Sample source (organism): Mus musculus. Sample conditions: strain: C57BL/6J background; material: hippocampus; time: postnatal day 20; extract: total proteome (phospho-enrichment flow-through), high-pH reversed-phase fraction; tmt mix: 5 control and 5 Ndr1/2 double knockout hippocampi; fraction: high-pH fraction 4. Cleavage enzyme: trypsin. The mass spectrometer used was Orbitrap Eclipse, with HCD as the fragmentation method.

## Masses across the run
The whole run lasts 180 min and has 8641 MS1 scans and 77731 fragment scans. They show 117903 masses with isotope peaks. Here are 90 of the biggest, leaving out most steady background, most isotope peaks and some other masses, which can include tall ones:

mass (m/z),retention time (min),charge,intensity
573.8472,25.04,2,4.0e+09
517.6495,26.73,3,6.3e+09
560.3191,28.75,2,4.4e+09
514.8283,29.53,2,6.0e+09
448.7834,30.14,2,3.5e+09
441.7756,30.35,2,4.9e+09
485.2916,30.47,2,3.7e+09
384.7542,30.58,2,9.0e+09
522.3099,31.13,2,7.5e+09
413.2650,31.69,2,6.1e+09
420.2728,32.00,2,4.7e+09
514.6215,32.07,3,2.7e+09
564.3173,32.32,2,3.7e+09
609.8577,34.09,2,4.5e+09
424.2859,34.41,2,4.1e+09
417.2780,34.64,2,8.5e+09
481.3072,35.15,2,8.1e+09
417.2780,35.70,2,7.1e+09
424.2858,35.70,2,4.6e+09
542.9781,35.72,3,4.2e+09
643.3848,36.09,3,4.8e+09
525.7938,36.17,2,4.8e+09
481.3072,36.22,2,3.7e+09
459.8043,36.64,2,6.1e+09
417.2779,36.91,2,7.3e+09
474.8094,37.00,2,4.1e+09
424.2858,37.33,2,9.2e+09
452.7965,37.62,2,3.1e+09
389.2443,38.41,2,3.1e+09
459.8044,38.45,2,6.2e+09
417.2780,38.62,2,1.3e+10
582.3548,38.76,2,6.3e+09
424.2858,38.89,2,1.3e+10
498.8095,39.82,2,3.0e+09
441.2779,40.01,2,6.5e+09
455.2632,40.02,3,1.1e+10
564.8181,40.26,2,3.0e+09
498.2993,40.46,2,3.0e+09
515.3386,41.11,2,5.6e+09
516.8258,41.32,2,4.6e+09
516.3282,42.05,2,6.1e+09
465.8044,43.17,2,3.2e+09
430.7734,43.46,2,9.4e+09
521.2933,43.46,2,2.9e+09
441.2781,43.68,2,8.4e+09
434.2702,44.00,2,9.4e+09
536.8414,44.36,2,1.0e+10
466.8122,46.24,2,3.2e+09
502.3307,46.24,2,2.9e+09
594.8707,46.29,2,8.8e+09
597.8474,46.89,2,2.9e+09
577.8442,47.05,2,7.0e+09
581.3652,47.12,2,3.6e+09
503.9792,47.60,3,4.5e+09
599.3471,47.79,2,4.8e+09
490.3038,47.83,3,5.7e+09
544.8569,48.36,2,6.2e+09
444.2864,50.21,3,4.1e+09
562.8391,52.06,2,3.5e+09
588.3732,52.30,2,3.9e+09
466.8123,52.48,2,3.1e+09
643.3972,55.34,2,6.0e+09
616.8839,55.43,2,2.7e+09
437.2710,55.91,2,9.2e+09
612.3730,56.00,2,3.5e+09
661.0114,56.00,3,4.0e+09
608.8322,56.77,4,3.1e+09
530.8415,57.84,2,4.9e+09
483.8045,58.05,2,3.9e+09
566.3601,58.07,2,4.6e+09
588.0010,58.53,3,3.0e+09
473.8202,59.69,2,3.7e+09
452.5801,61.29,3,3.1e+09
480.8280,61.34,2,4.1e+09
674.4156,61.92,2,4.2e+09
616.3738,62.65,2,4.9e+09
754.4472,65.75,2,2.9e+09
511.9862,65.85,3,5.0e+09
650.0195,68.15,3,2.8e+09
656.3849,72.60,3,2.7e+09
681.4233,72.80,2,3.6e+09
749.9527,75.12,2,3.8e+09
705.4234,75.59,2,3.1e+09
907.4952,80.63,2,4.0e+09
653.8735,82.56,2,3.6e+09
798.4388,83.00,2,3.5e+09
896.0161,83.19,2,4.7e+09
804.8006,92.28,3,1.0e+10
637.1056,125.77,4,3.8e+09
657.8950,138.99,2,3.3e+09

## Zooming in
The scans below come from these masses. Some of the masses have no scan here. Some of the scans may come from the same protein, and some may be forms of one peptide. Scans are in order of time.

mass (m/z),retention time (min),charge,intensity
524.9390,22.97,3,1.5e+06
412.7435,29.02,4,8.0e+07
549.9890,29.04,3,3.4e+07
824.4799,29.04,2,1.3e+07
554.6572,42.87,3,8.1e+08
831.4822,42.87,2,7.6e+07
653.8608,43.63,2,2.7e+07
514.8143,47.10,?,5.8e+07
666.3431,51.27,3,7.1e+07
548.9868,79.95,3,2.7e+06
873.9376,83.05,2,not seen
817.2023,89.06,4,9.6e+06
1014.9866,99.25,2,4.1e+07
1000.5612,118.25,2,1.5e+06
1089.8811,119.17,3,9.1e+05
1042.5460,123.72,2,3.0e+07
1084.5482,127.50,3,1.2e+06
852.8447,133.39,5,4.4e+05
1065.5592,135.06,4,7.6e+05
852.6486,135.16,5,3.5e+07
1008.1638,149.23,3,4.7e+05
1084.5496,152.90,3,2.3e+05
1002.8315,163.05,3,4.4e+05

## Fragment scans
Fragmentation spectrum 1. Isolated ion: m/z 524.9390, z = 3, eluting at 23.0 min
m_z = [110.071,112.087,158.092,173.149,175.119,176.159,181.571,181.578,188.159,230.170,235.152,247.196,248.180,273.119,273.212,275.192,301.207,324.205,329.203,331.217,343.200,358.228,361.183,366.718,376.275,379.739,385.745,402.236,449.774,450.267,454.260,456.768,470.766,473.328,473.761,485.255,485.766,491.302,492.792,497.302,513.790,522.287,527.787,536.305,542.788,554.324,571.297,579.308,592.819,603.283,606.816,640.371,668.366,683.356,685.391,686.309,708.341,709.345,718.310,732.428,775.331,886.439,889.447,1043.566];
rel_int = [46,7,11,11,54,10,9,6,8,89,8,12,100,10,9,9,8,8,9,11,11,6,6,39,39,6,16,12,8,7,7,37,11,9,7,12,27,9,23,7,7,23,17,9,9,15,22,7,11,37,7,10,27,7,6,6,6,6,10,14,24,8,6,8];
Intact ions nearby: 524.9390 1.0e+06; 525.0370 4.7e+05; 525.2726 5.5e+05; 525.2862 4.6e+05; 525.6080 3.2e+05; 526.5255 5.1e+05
Call: [TMT6plex]-ARGGNIGDGGGAADR
Confidence in the match: 98%
From: Transitional endoplasmic reticulum ATPase (Vcp, Q01853)
Peak annotations:
175.119 → y(1)
361.183 → y(3)
603.283 → y(7)
718.310 → y(8)
775.331 → y(9)
301.207 → b(1)
685.391 → b(5)
343.200 → b(5)++
485.766 → b(8)++
542.788 → b(10)++
571.297 → b(11)++
606.816 → b(12)++
158.092 → y(1)-NH3
273.119 → y(2)-NH3
497.302 → b(3)-NH3
554.324 → b(4)-NH3
668.366 → b(5)-NH3
273.212 → a(1)
112.087 → imm R-NH3
230.170 → intact tag

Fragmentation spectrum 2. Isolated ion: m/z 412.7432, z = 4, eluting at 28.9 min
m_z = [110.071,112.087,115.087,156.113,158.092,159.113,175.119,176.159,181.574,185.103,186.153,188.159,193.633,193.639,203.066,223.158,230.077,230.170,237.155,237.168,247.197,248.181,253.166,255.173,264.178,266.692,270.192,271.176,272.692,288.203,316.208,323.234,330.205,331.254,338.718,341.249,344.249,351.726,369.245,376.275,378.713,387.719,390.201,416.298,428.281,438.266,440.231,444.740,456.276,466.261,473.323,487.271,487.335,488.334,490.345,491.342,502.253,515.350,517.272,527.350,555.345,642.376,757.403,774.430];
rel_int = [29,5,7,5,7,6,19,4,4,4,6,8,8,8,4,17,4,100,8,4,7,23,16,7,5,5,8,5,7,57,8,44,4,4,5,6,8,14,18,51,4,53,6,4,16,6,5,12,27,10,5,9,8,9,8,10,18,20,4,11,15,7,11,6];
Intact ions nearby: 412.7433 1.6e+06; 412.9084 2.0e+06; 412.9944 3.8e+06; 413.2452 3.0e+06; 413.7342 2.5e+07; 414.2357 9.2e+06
Call: [TMT6plex]-RSVSDNDIRK[TMT6plex]
Confidence in the match: 99%
From: Transitional endoplasmic reticulum ATPase (Vcp, Q01853)
Peak annotations:
376.275 → y(1)
266.692 → y(2)++
323.234 → y(3)++
193.639 → b(1)++
237.155 → b(2)++
330.205 → b(4)++
774.430 → b(5)
387.719 → b(5)++
444.740 → b(6)++
502.253 → b(7)++
515.350 → y(2)-NH3
456.276 → b(2)-NH3
555.345 → b(3)-NH3
642.376 → b(4)-NH3
757.403 → b(5)-NH3
378.713 → b(5)-H2O++
112.087 → imm R-NH3
230.170 → intact tag

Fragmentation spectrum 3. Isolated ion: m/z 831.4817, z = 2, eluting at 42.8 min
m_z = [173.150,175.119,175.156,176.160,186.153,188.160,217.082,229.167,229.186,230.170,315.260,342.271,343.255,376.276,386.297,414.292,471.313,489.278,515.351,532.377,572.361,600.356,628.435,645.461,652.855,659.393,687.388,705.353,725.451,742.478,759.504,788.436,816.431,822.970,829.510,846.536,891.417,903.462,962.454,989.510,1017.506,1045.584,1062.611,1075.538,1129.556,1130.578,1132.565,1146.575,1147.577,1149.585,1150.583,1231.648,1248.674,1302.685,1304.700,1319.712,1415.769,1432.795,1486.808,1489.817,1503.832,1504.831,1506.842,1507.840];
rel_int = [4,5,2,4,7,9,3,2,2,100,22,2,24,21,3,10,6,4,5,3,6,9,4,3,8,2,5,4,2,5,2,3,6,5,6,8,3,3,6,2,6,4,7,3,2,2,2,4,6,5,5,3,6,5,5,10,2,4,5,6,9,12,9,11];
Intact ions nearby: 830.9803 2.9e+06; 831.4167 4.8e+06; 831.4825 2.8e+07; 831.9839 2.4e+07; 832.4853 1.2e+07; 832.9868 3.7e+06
Call: [TMT6plex]-LAGESESNLRK[TMT6plex]
Confidence in the match: 99%
From: Transitional endoplasmic reticulum ATPase (Vcp, Q01853)
Peak annotations:
376.276 → y(1)
532.377 → y(2)
645.461 → y(3)
759.504 → y(4)
846.536 → y(5)
1062.611 → y(7)
1248.674 → y(9)
1319.712 → y(10)
343.255 → b(1)
414.292 → b(2)
471.313 → b(3)
600.356 → b(4)
687.388 → b(5)
816.431 → b(6)
903.462 → b(7)
1017.506 → b(8)
515.351 → y(2)-NH3
628.435 → y(3)-NH3
742.478 → y(4)-NH3
829.510 → y(5)-NH3
1045.584 → y(7)-NH3
1231.648 → y(9)-NH3
1302.685 → y(10)-NH3
315.260 → a(1)
386.297 → a(2)
572.361 → a(4)
659.393 → a(5)
788.436 → a(6)
989.510 → a(8)
822.970 → precursor-NH3++
217.082 → internal ES
230.170 → intact tag

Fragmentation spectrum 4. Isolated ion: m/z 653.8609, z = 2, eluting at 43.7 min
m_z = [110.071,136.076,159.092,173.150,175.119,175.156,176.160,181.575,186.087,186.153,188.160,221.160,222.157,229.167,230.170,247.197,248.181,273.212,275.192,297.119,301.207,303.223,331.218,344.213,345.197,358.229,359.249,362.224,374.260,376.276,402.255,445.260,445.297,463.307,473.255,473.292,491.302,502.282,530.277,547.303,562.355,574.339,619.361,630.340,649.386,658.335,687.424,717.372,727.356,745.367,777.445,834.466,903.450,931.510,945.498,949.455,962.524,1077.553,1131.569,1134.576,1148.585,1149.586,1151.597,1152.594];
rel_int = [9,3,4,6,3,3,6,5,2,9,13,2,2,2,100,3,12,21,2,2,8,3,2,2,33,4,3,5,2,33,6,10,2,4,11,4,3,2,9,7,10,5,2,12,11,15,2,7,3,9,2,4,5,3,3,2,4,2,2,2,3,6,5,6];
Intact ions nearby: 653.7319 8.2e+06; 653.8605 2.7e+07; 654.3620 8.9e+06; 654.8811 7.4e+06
Call: [TMT6plex]-DQGQSWK[TMT6plex]
Confidence in the match: 99%
From: Glutathione S-transferase P 2 (Gstp2, P46425) (or a close relative)
Peak annotations:
376.276 → y(1)
562.355 → y(2)
649.386 → y(3)
777.445 → y(4)
834.466 → y(5)
962.524 → y(6)
345.197 → b(1)
473.255 → b(2)
530.277 → b(3)
658.335 → b(4)
745.367 → b(5)
359.249 → y(1)-NH3
945.498 → y(6)-NH3
727.356 → b(5)-H2O
445.260 → a(2)
502.282 → a(3)
630.340 → a(4)
717.372 → a(5)
159.092 → imm W
230.170 → intact tag

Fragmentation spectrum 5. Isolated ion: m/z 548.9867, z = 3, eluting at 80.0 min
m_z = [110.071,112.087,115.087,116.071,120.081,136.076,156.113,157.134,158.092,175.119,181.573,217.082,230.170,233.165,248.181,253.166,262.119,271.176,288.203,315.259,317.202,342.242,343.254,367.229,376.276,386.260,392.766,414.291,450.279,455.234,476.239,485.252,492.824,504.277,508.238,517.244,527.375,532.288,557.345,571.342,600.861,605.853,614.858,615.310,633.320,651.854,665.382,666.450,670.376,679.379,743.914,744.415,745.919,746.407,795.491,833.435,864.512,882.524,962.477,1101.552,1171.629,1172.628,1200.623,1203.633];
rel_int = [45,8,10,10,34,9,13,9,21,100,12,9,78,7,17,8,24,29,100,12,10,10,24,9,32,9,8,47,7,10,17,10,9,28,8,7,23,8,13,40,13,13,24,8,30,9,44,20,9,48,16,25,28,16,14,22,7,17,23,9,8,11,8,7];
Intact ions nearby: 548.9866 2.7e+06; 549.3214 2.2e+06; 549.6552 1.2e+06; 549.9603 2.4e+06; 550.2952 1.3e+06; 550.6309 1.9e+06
Call: [TMT6plex]-LAIRESIESEIR
Confidence in the match: 99%
From: Transitional endoplasmic reticulum ATPase (Vcp, Q01853)
Peak annotations:
175.119 → y(1)
288.203 → y(2)
504.277 → y(4)
633.320 → y(5)
746.407 → y(6)
833.435 → y(7)
962.477 → y(8)
651.854 → y(11)++
343.254 → b(1)
414.291 → b(2)
527.375 → b(3)
342.242 → b(4)++
450.279 → b(6)++
571.342 → b(8)++
614.858 → b(9)++
679.379 → b(10)++
158.092 → y(1)-NH3
271.176 → y(2)-NH3
615.310 → y(5)-H2O
1101.552 → y(9)-NH3
666.450 → b(4)-NH3
795.491 → b(5)-NH3
882.524 → b(6)-NH3
605.853 → b(9)-H2O++
670.376 → b(10)-H2O++
315.259 → a(1)
217.082 → internal ES
112.087 → imm R-NH3
230.170 → intact tag

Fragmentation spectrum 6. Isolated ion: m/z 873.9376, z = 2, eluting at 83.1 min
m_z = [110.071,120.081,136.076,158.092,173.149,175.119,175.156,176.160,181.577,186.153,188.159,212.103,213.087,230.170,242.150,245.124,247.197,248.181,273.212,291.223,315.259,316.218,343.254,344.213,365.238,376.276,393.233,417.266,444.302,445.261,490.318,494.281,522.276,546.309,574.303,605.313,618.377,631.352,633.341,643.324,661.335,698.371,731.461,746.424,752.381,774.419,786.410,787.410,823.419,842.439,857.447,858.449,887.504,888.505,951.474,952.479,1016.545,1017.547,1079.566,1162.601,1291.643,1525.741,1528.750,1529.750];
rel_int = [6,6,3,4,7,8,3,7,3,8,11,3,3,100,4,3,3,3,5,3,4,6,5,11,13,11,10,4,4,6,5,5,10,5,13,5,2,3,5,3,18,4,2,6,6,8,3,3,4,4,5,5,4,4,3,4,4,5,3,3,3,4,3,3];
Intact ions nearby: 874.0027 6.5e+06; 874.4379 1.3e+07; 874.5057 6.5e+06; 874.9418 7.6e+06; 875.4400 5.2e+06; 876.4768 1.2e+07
Call: [TMT6plex]-YEM[Oxidation]FAQTLQQSR
Confidence in the match: 90%
From: Transitional endoplasmic reticulum ATPase (Vcp, Q01853)
Peak annotations:
175.119 → y(1)
631.352 → y(5)
393.233 → b(1)
522.276 → b(2)
158.092 → y(1)-NH3
245.124 → y(2)-NH3
842.439 → y(7)-H2O
605.313 → b(3)-CH4SO
752.381 → b(4)-CH4SO
823.419 → b(5)-CH4SO
951.474 → b(6)-CH4SO
365.238 → a(1)
494.281 → a(2)
120.081 → imm F
136.076 → imm Y
230.170 → intact tag
Probable co-eluting peptide: [TMT6plex]-NTESIIELQNK[TMT6plex] (2+), giving y(1) 376.276, b(2) 445.261, y(2) 490.318, b(3) 574.303, y(3) 618.377, b(4) 661.335, y(4) 731.461, b(5) 774.419, b(6) 887.504, b(7) 1016.545

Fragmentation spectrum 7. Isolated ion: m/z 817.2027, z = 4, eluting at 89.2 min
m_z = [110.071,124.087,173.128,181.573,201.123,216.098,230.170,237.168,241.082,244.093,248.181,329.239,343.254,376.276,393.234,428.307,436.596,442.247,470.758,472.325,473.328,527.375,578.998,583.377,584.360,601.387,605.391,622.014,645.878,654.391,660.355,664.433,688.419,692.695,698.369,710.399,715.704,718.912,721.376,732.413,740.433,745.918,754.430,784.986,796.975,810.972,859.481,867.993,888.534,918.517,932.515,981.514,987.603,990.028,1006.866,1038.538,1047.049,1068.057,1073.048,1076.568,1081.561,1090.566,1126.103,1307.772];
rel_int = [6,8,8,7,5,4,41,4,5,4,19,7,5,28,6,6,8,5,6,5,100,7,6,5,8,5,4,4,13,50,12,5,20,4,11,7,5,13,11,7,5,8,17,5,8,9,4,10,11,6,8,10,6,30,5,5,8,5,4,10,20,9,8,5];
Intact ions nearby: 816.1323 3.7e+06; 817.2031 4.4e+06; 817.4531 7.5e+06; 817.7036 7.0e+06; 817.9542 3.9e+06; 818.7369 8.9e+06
Call: [TMT6plex]-NRPNRLIVDEAINEDNSVVSLSQPK[TMT6plex]
Confidence in the match: 99%
From: Transitional endoplasmic reticulum ATPase (Vcp, Q01853)
Peak annotations:
376.276 → y(1)
473.328 → y(2)
237.168 → y(2)++
601.387 → y(3)
688.419 → y(4)
888.534 → y(6)
987.603 → y(7)
1307.772 → b(9)
654.391 → b(9)++
436.596 → b(9)+++
718.912 → b(10)++
754.430 → b(11)++
810.972 → b(12)++
867.993 → b(13)++
578.998 → b(13)+++
932.515 → b(14)++
622.014 → b(14)+++
990.028 → b(15)++
660.355 → b(15)+++
1047.049 → b(16)++
698.369 → b(16)+++
1090.566 → b(17)++
583.377 → y(3)-H2O
584.360 → y(3)-NH3
645.878 → b(9)-NH3++
710.399 → b(10)-NH3++
745.918 → b(11)-NH3++
859.481 → b(13)-NH3++
981.514 → b(15)-NH3++
1038.538 → b(16)-NH3++
1081.561 → b(17)-H2O++
173.128 → internal SL-CO
201.123 → internal SL
216.098 → internal SQ
244.093 → internal NE
230.170 → intact tag

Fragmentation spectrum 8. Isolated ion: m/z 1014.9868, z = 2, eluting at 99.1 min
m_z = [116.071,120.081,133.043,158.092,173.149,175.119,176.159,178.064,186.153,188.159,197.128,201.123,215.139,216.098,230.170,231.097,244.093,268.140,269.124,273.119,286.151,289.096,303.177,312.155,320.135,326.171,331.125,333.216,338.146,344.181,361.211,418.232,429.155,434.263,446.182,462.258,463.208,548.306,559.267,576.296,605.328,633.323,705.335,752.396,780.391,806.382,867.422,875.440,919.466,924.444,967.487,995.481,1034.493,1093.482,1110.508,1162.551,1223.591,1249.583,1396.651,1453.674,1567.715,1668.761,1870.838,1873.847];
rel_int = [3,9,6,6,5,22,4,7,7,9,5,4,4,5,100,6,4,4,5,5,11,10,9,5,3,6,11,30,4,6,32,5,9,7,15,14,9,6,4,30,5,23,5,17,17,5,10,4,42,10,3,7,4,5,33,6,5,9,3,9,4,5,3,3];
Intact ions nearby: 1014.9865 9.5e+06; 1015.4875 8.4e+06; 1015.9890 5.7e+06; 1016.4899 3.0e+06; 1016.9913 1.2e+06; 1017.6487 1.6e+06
Call: [TMT6plex]-MTNGFSGADLTEIC[Carbamidomethyl]QR
Confidence in the match: 99%
From: Transitional endoplasmic reticulum ATPase (Vcp, Q01853)
Peak annotations:
175.119 → y(1)
303.177 → y(2)
463.208 → y(3)
705.335 → y(5)
806.382 → y(6)
919.466 → y(7)
1034.493 → y(8)
1162.551 → y(10)
1249.583 → y(11)
1396.651 → y(12)
1567.715 → y(14)
1668.761 → y(15)
361.211 → b(1)
462.258 → b(2)
576.296 → b(3)
633.323 → b(4)
780.391 → b(5)
867.422 → b(6)
924.444 → b(7)
995.481 → b(8)
1110.508 → b(9)
1223.591 → b(10)
1453.674 → b(12)
158.092 → y(1)-NH3
286.151 → y(2)-NH3
446.182 → y(3)-NH3
1093.482 → b(9)-NH3
333.216 → a(1)
434.263 → a(2)
548.306 → a(3)
605.328 → a(4)
752.396 → a(5)
967.487 → a(8)
197.128 → internal LT-H2O
215.139 → internal LT
216.098 → internal TN
231.097 → internal TE
244.093 → internal GAD
273.119 → internal TNG
289.096 → internal C[Carbamidomethyl]Q
326.171 → internal LTE-H2O
331.125 → internal SGAD
344.181 → internal LTE
120.081 → imm F
133.043 → imm C(cam)
230.170 → intact tag

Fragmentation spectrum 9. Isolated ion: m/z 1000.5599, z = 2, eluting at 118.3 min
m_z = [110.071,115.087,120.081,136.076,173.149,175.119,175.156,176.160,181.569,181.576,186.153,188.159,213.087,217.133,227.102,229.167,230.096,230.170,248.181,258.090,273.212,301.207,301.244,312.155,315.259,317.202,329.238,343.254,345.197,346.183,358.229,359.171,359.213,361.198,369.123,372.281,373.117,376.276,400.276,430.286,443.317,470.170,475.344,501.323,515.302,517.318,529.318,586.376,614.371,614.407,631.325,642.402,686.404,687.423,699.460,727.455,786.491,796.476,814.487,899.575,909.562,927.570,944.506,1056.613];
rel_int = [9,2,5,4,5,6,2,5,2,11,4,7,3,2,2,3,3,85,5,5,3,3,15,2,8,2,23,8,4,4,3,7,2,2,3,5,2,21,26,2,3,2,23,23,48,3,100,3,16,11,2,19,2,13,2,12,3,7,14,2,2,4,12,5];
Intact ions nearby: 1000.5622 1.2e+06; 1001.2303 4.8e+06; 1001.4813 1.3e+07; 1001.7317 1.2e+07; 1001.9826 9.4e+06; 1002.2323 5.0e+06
Call: [TMT6plex]-LGDVISIQ[Deamidated]PC[Carbamidomethyl]PDVK[TMT6plex]
Confidence in the match: 99%
From: Transitional endoplasmic reticulum ATPase (Vcp, Q01853)
Peak annotations:
376.276 → y(1)
475.344 → y(2)
687.423 → y(4)
944.506 → y(6)
343.254 → b(1)
400.276 → b(2)
515.302 → b(3)
614.371 → b(4)
727.455 → b(5)
814.487 → b(6)
927.570 → b(7)
1056.613 → b(8)
796.476 → b(6)-H2O
909.562 → b(7)-H2O
315.259 → a(1)
372.281 → a(2)
586.376 → a(4)
699.460 → a(5)
786.491 → a(6)
899.575 → a(7)
312.155 → internal PDV
373.117 → internal C[Carbamidomethyl]PD
470.170 → internal PC[Carbamidomethyl]PD
230.170 → intact tag

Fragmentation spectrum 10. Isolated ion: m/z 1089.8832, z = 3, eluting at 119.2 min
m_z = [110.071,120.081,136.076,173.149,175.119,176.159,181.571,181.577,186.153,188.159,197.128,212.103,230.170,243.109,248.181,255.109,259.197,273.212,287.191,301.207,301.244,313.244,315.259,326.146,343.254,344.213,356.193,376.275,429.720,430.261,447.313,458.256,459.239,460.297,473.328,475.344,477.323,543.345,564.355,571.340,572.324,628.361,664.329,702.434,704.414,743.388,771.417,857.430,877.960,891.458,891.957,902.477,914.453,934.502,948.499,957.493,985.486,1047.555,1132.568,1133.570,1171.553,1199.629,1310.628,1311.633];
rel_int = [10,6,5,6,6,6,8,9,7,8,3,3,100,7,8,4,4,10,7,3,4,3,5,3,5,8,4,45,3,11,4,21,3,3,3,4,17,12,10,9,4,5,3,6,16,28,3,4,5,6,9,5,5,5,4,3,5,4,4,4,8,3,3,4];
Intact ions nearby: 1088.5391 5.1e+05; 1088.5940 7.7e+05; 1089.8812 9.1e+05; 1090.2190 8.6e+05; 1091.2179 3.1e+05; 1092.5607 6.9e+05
Call: [TMT6plex]-GGNIGDGGGAADRVINQILTEM[Oxidation]DGM[Oxidation]STK[TMT6plex]
Confidence in the match: 99%
From: Transitional endoplasmic reticulum ATPase (Vcp, Q01853)
Peak annotations:
376.275 → y(1)
477.323 → y(2)
564.355 → y(3)
287.191 → b(1)
344.213 → b(2)
458.256 → b(3)
571.340 → b(4)
628.361 → b(5)
743.388 → b(6)
857.430 → b(8)
914.453 → b(9)
985.486 → b(10)
1171.553 → b(12)
664.329 → b(13)++
891.458 → b(17)++
460.297 → y(2)-NH3
704.414 → y(5)-CH4SO
1133.570 → y(18)-NH3++
1311.633 → y(23)-H2O++
1310.628 → b(13)-NH3
259.197 → a(1)
430.261 → a(3)
543.345 → a(4)
957.493 → a(10)
243.109 → internal GGGA
356.193 → internal INQ
230.170 → intact tag
891.957 → b(17)++ iso1

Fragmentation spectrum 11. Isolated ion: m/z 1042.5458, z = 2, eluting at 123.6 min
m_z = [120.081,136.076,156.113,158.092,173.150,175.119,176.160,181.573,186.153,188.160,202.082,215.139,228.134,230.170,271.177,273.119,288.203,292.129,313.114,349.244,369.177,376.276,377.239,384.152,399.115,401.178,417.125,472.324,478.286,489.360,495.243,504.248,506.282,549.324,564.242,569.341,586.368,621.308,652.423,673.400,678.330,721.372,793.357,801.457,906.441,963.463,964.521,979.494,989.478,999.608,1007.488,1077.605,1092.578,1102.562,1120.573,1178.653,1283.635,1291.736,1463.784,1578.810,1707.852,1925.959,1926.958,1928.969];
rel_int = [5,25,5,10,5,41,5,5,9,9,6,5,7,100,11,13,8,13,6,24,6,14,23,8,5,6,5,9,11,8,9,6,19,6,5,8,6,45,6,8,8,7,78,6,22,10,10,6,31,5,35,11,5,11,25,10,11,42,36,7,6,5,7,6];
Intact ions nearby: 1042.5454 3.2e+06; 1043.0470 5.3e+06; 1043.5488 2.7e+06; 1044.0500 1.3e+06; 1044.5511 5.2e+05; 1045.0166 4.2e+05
Call: [TMT6plex]-FEDGDLTLYQSNAILR
Confidence in the match: 99%
From: Glutathione S-transferase P 2 (Gstp2, P46425) (or a close relative)
Peak annotations:
175.119 → y(1)
288.203 → y(2)
472.324 → y(4)
586.368 → y(5)
673.400 → y(6)
801.457 → y(7)
964.521 → y(8)
1077.605 → y(9)
1178.653 → y(10)
1291.736 → y(11)
1463.784 → y(13)
1578.810 → y(14)
1707.852 → y(15)
377.239 → b(1)
506.282 → b(2)
621.308 → b(3)
678.330 → b(4)
793.357 → b(5)
906.441 → b(6)
1007.488 → b(7)
1120.573 → b(8)
1283.635 → b(9)
158.092 → y(1)-NH3
271.177 → y(2)-NH3
569.341 → y(5)-NH3
989.478 → b(7)-H2O
1102.562 → b(8)-H2O
349.244 → a(1)
478.286 → a(2)
979.494 → a(7)
1092.578 → a(8)
202.082 → internal SN
215.139 → internal LT
273.119 → internal SNA
292.129 → internal YQ
401.178 → internal QSNA
417.125 → internal EDGD
120.081 → imm F
136.076 → imm Y
230.170 → intact tag

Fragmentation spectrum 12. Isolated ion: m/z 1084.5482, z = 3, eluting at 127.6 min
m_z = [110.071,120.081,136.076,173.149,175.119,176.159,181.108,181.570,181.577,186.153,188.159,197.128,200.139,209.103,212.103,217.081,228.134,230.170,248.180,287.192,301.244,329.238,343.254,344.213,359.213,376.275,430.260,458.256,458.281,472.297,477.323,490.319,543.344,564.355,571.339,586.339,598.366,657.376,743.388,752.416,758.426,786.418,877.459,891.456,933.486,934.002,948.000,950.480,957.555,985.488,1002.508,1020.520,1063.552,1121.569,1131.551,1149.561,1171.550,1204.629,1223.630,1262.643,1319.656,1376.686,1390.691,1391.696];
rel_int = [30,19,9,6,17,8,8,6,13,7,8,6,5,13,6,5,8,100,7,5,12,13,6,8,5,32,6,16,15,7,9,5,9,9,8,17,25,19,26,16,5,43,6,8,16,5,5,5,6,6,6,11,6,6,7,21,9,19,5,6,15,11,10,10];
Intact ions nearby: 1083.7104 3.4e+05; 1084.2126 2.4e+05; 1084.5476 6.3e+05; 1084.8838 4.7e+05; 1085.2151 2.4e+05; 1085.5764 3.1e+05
Relative to scan 10, the neutral mass is about 16.01 Da lighter. The peaks in common include scan 10's b(4), b(6), b(10), b(12), b(17)++, y(1), y(2) and y(3).
Call: [TMT6plex]-GGNIGDGGGAADRVINQILTEM[Oxidation]DGMSTK[TMT6plex]
Confidence in the match: 90%
From: Transitional endoplasmic reticulum ATPase (Vcp, Q01853)
Peak annotations:
376.275 → y(1)
477.323 → y(2)
564.355 → y(3)
752.416 → y(5)
287.192 → b(1)
344.213 → b(2)
458.256 → b(3)
571.339 → b(4)
743.388 → b(6)
985.488 → b(10)
1171.550 → b(12)
891.456 → b(17)++
948.000 → b(18)++
950.480 → y(7)-CH4SO
430.260 → a(3)
543.344 → a(4)
230.170 → intact tag

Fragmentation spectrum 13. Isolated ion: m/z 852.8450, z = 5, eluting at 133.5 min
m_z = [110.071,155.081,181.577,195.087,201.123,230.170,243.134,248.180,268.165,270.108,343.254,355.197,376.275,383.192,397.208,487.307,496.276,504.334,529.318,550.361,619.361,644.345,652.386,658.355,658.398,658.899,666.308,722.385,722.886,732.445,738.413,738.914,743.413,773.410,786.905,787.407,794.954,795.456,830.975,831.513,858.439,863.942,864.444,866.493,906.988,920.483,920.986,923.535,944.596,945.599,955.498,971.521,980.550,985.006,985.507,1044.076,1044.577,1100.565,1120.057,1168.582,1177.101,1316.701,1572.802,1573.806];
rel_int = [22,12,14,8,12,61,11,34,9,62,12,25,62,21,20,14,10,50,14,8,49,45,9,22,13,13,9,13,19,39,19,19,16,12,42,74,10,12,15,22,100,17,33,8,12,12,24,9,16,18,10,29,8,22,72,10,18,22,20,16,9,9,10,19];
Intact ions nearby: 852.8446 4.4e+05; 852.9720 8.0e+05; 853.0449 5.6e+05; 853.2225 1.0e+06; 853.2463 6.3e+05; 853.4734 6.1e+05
Call: [TMT6plex]-LADDVDLEQVAN[Deamidated]ETHGHVGADLAALC[Carbamidomethyl]SEAALQAIRK[TMT6plex]
Confidence in the match: 50%
Alternatives: [TMT6plex]-LADDVDLEQ[Deamidated]VANETHGHVGADLAALC[Carbamidomethyl]SEAALQAIRK[TMT6plex] (15%); [TMT6plex]-LADDVDLEQVANETHGHVGADLAALC[Carbamidomethyl]SEAALQAIRK[TMT6plex] selected as M+1 (10%)
From: Transitional endoplasmic reticulum ATPase (Vcp, Q01853), if the peptide is right
Peak annotations (top candidate):
376.275 → y(1)
550.361 → y(8)++
658.398 → y(10)++
738.413 → y(11)++
794.954 → y(12)++
1044.076 → y(18)++
343.254 → b(1)
529.318 → b(3)
644.345 → b(4)
743.413 → b(5)
858.439 → b(6)
971.521 → b(7)
1100.565 → b(8)
110.071 → imm H
230.170 → intact tag
658.899 → y(10)++ iso1
738.914 → y(11)++ iso1
795.456 → y(12)++ iso1
1044.577 → y(18)++ iso1

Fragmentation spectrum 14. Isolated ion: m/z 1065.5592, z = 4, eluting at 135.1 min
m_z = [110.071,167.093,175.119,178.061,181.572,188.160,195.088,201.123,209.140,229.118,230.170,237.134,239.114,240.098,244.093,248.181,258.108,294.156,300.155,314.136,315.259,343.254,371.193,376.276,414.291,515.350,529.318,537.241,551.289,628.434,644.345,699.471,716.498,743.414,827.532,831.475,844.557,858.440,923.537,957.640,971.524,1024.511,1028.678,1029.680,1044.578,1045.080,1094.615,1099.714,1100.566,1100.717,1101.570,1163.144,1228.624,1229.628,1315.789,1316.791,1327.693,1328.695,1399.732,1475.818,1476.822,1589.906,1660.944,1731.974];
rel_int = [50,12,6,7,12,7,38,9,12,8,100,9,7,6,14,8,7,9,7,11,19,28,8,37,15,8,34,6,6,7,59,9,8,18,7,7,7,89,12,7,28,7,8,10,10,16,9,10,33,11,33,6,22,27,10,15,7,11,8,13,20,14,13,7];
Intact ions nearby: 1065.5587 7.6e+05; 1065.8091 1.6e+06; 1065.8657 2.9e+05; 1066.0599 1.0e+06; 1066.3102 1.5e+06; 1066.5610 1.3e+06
Call: [TMT6plex]-LADDVDLEQVANETHGHVGADLAALC[Carbamidomethyl]SEAALQAIRK[TMT6plex]
Confidence in the match: 99%
From: Transitional endoplasmic reticulum ATPase (Vcp, Q01853)
Peak annotations:
376.276 → y(1)
716.498 → y(4)
844.557 → y(5)
957.640 → y(6)
1028.678 → y(7)
1099.714 → y(8)
1315.789 → y(10)
1475.818 → y(11)
343.254 → b(1)
414.291 → b(2)
529.318 → b(3)
644.345 → b(4)
743.414 → b(5)
858.440 → b(6)
971.524 → b(7)
1100.566 → b(8)
1228.624 → b(9)
1327.693 → b(10)
515.350 → y(2)-NH3
628.434 → y(3)-NH3
699.471 → y(4)-NH3
827.532 → y(5)-NH3
315.259 → a(1)
167.093 → internal HG-CO
195.088 → internal HG
201.123 → internal DL-CO
209.140 → internal HV-CO
229.118 → internal DL
237.134 → internal HV
239.114 → internal TH
240.098 → internal EQ-H2O
244.093 → internal NE
258.108 → internal EQ
294.156 → internal GHV
300.155 → internal ADL
371.193 → internal LEQ
110.071 → imm H
230.170 → intact tag
1029.680 → y(7) iso1
1100.717 → y(8) iso1
1101.570 → b(8) iso1
1229.628 → b(9) iso1
1316.791 → y(10) iso1
1328.695 → b(10) iso1
1476.822 → y(11) iso1

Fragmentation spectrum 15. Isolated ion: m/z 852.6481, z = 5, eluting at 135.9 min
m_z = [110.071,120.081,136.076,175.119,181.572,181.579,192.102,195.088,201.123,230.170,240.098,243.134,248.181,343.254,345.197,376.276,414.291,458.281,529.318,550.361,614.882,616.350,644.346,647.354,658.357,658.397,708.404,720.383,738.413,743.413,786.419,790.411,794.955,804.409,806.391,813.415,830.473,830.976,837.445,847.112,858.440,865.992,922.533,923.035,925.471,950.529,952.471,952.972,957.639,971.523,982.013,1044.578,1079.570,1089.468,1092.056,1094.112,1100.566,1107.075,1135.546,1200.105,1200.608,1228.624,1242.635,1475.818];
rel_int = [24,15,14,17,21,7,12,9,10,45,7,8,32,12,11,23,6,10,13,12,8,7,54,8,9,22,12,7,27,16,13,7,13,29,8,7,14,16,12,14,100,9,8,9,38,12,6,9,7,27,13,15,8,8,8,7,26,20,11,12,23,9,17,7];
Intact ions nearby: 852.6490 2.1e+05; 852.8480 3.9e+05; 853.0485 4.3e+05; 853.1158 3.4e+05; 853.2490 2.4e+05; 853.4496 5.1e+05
Same neutral mass as scan 14, at another charge. Shared peaks include that scan's b(5), b(6), b(7), b(8), b(9), y(1), y(6) and y(11).
Call: [TMT6plex]-LADDVDLEQVANETHGHVGADLAALC[Carbamidomethyl]SEAALQAIRK[TMT6plex]
Confidence in the match: 99%
From: Transitional endoplasmic reticulum ATPase (Vcp, Q01853)
Peak annotations:
376.276 → y(1)
957.639 → y(6)
550.361 → y(8)++
614.882 → y(9)++
658.397 → y(10)++
1475.818 → y(11)
738.413 → y(11)++
794.955 → y(12)++
830.473 → y(13)++
865.992 → y(14)++
922.533 → y(15)++
343.254 → b(1)
414.291 → b(2)
529.318 → b(3)
644.346 → b(4)
743.413 → b(5)
858.440 → b(6)
971.523 → b(7)
1100.566 → b(8)
1228.624 → b(9)
195.088 → internal HG
243.134 → internal LE
110.071 → imm H
230.170 → intact tag
830.976 → y(13)++ iso1
923.035 → y(15)++ iso1
Probable co-eluting peptide: [TMT6plex]-DITGLREATEYEIELYGISR (3+), giving y(1) 175.119, b(2) 458.281, b(4) 616.350, y(6) 708.404, y(7) 837.445, y(8) 950.529, y(9) 1079.570, y(10) 1242.635

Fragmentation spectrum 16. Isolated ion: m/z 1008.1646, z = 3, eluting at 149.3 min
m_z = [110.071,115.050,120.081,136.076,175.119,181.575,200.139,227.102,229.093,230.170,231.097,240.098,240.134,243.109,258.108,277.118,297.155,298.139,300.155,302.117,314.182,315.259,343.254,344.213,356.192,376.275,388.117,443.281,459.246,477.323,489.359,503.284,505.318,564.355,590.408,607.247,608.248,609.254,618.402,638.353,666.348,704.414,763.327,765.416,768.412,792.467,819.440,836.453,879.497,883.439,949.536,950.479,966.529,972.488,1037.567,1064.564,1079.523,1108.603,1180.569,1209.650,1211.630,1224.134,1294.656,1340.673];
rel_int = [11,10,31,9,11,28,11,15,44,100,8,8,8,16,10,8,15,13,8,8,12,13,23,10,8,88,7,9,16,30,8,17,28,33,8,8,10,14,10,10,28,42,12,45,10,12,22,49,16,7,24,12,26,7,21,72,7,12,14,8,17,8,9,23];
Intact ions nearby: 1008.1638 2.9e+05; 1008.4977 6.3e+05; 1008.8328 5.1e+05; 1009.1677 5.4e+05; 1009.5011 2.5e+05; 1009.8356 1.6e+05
Against scan 12, the neutral mass is about 229.15 Da lighter. The peaks in common include scan 12's y(1), y(2) and y(3).
Call: GGNIGDGGGAADRVINQILTEMDGM[Oxidation]STK[TMT6plex]
Confidence in the match: 90%
From: Transitional endoplasmic reticulum ATPase (Vcp, Q01853)
Peak annotations:
376.275 → y(1)
477.323 → y(2)
564.355 → y(3)
768.412 → y(5)
883.439 → y(6)
115.050 → b(2)
229.093 → b(3)
704.414 → y(5)-CH4SO
819.440 → y(6)-CH4SO
950.479 → y(7)-CH4SO
1079.523 → y(8)-CH4SO
1180.569 → y(9)-CH4SO
230.170 → intact tag

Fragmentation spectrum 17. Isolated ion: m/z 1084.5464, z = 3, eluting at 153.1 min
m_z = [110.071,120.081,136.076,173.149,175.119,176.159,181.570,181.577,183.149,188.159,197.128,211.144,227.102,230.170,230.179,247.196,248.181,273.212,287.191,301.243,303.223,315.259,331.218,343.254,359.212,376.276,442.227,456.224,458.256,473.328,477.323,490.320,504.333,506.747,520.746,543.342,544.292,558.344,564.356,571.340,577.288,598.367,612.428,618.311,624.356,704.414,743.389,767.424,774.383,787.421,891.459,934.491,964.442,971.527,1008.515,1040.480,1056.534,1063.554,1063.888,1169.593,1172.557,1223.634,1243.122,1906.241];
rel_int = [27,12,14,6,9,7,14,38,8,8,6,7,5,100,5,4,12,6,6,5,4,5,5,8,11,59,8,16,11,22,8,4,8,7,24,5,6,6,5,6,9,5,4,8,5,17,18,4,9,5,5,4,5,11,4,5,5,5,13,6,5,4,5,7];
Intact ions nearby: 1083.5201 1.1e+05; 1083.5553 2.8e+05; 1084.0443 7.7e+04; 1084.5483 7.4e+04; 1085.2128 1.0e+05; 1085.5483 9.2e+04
Call: [TMT6plex]-GGNIGDGGGAADRVINQILTEM[Oxidation]DGMSTK[TMT6plex]
Confidence in the match: 50%
Alternatives: [TMT6plex]-GGNIGDGGGAADRVINQILTEMDGM[Oxidation]STK[TMT6plex] (40%)
From: Transitional endoplasmic reticulum ATPase (Vcp, Q01853)
Peak annotations (top candidate):
376.276 → y(1)
477.323 → y(2)
564.356 → y(3)
1169.593 → y(19)++
287.191 → b(1)
458.256 → b(3)
571.340 → b(4)
743.389 → b(6)
1056.534 → b(11)
891.459 → b(17)++
543.342 → a(4)
230.170 → intact tag

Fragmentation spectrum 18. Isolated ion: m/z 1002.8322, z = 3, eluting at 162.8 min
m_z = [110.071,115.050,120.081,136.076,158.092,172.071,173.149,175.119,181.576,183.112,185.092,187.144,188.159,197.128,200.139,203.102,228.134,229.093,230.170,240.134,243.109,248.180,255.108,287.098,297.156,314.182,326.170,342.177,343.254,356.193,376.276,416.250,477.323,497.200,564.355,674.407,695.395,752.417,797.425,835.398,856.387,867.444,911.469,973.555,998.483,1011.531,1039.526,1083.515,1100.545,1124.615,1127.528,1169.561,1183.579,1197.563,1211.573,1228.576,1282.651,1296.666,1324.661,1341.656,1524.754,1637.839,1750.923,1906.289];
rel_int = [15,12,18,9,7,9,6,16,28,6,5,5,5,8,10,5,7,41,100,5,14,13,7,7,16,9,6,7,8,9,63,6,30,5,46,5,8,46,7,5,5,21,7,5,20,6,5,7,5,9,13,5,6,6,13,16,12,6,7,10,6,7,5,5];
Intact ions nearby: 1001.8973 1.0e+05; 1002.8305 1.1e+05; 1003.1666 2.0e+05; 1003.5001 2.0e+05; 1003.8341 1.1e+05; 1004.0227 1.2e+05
Compared with scan 16, this peptide measures about 16.00 Da lighter. The peaks in common include that scan's b(2), b(3), y(1), y(2) and y(3). Moved by the same mass: scan 16's y(5) to 752.417, y(6) to 867.444.
Call: GGNIGDGGGAADRVINQILTEMDGMSTK[TMT6plex]
Confidence in the match: 99%
From: Transitional endoplasmic reticulum ATPase (Vcp, Q01853)
Peak annotations:
376.276 → y(1)
477.323 → y(2)
564.355 → y(3)
695.395 → y(4)
752.417 → y(5)
867.444 → y(6)
998.483 → y(7)
1127.528 → y(8)
1228.576 → y(9)
1341.656 → y(10)
115.050 → b(2)
229.093 → b(3)
342.177 → b(4)
1197.563 → b(14)
497.200 → b(6)-NH3
314.182 → a(4)
1169.561 → a(14)
172.071 → internal GN
200.139 → internal NI-CO
228.134 → internal NI
243.109 → internal NQ
287.098 → internal GDGG
356.193 → internal INQ
230.170 → intact tag

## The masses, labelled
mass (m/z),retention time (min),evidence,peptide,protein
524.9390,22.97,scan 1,[TMT6plex]-ARGGNIGDGGGAADR,Vcp
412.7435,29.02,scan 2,[TMT6plex]-RSVSDNDIRK[TMT6plex],Vcp
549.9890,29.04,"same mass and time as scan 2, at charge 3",[TMT6plex]-RSVSDNDIRK[TMT6plex],Vcp
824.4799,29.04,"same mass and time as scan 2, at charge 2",[TMT6plex]-RSVSDNDIRK[TMT6plex],Vcp
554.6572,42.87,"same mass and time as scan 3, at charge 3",[TMT6plex]-LAGESESNLRK[TMT6plex],Vcp
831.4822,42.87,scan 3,[TMT6plex]-LAGESESNLRK[TMT6plex],Vcp
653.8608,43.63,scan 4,[TMT6plex]-DQGQSWK[TMT6plex],Gstp2 (or a close relative)
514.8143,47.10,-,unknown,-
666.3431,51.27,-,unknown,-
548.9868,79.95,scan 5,[TMT6plex]-LAIRESIESEIR,Vcp
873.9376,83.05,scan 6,[TMT6plex]-YEM[Oxidation]FAQTLQQSR,Vcp
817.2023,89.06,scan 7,[TMT6plex]-NRPNRLIVDEAINEDNSVVSLSQPK[TMT6plex],Vcp
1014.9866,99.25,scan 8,[TMT6plex]-MTNGFSGADLTEIC[Carbamidomethyl]QR,Vcp
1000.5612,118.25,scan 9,[TMT6plex]-LGDVISIQ[Deamidated]PC[Carbamidomethyl]PDVK[TMT6plex],Vcp
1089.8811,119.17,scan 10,[TMT6plex]-GGNIGDGGGAADRVINQILTEM[Oxidation]DGM[Oxidation]STK[TMT6plex],Vcp
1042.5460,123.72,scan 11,[TMT6plex]-FEDGDLTLYQSNAILR,Gstp2 (or a close relative)
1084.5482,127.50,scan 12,[TMT6plex]-GGNIGDGGGAADRVINQILTEM[Oxidation]DGMSTK[TMT6plex],Vcp
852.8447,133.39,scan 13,[TMT6plex]-LADDVDLEQVAN[Deamidated]ETHGHVGADLAALC[Carbamidomethyl]SEAALQAIRK[TMT6plex] (uncertain),"Vcp, if the peptide is right"
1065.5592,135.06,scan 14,[TMT6plex]-LADDVDLEQVANETHGHVGADLAALC[Carbamidomethyl]SEAALQAIRK[TMT6plex],Vcp
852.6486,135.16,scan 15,[TMT6plex]-LADDVDLEQVANETHGHVGADLAALC[Carbamidomethyl]SEAALQAIRK[TMT6plex],Vcp
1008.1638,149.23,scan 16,GGNIGDGGGAADRVINQILTEMDGM[Oxidation]STK[TMT6plex],Vcp
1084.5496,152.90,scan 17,[TMT6plex]-GGNIGDGGGAADRVINQILTEM[Oxidation]DGMSTK[TMT6plex] (site uncertain),Vcp
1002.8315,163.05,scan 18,GGNIGDGGGAADRVINQILTEMDGMSTK[TMT6plex],Vcp

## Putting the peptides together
- Scans 1, 2, 3, 5, 6, 7, 8, 9, 10, 12, 14, 15, 16, 17 and 18: 10 peptides of Transitional endoplasmic reticulum ATPase (Vcp, Q01853). These scans cover residues 21-45, 96-109, 278-288, 390-425, 585-614, 678-693, 697-708 and 745-766 of its 806 residues. Scan 13 may belong here too.
- Scans 4 and 11: 2 peptides of Glutathione S-transferase P 2 (Gstp2, P46425). These scans cover residues 24-30 and 56-71 of its 210 residues. Each could also come from a close relative.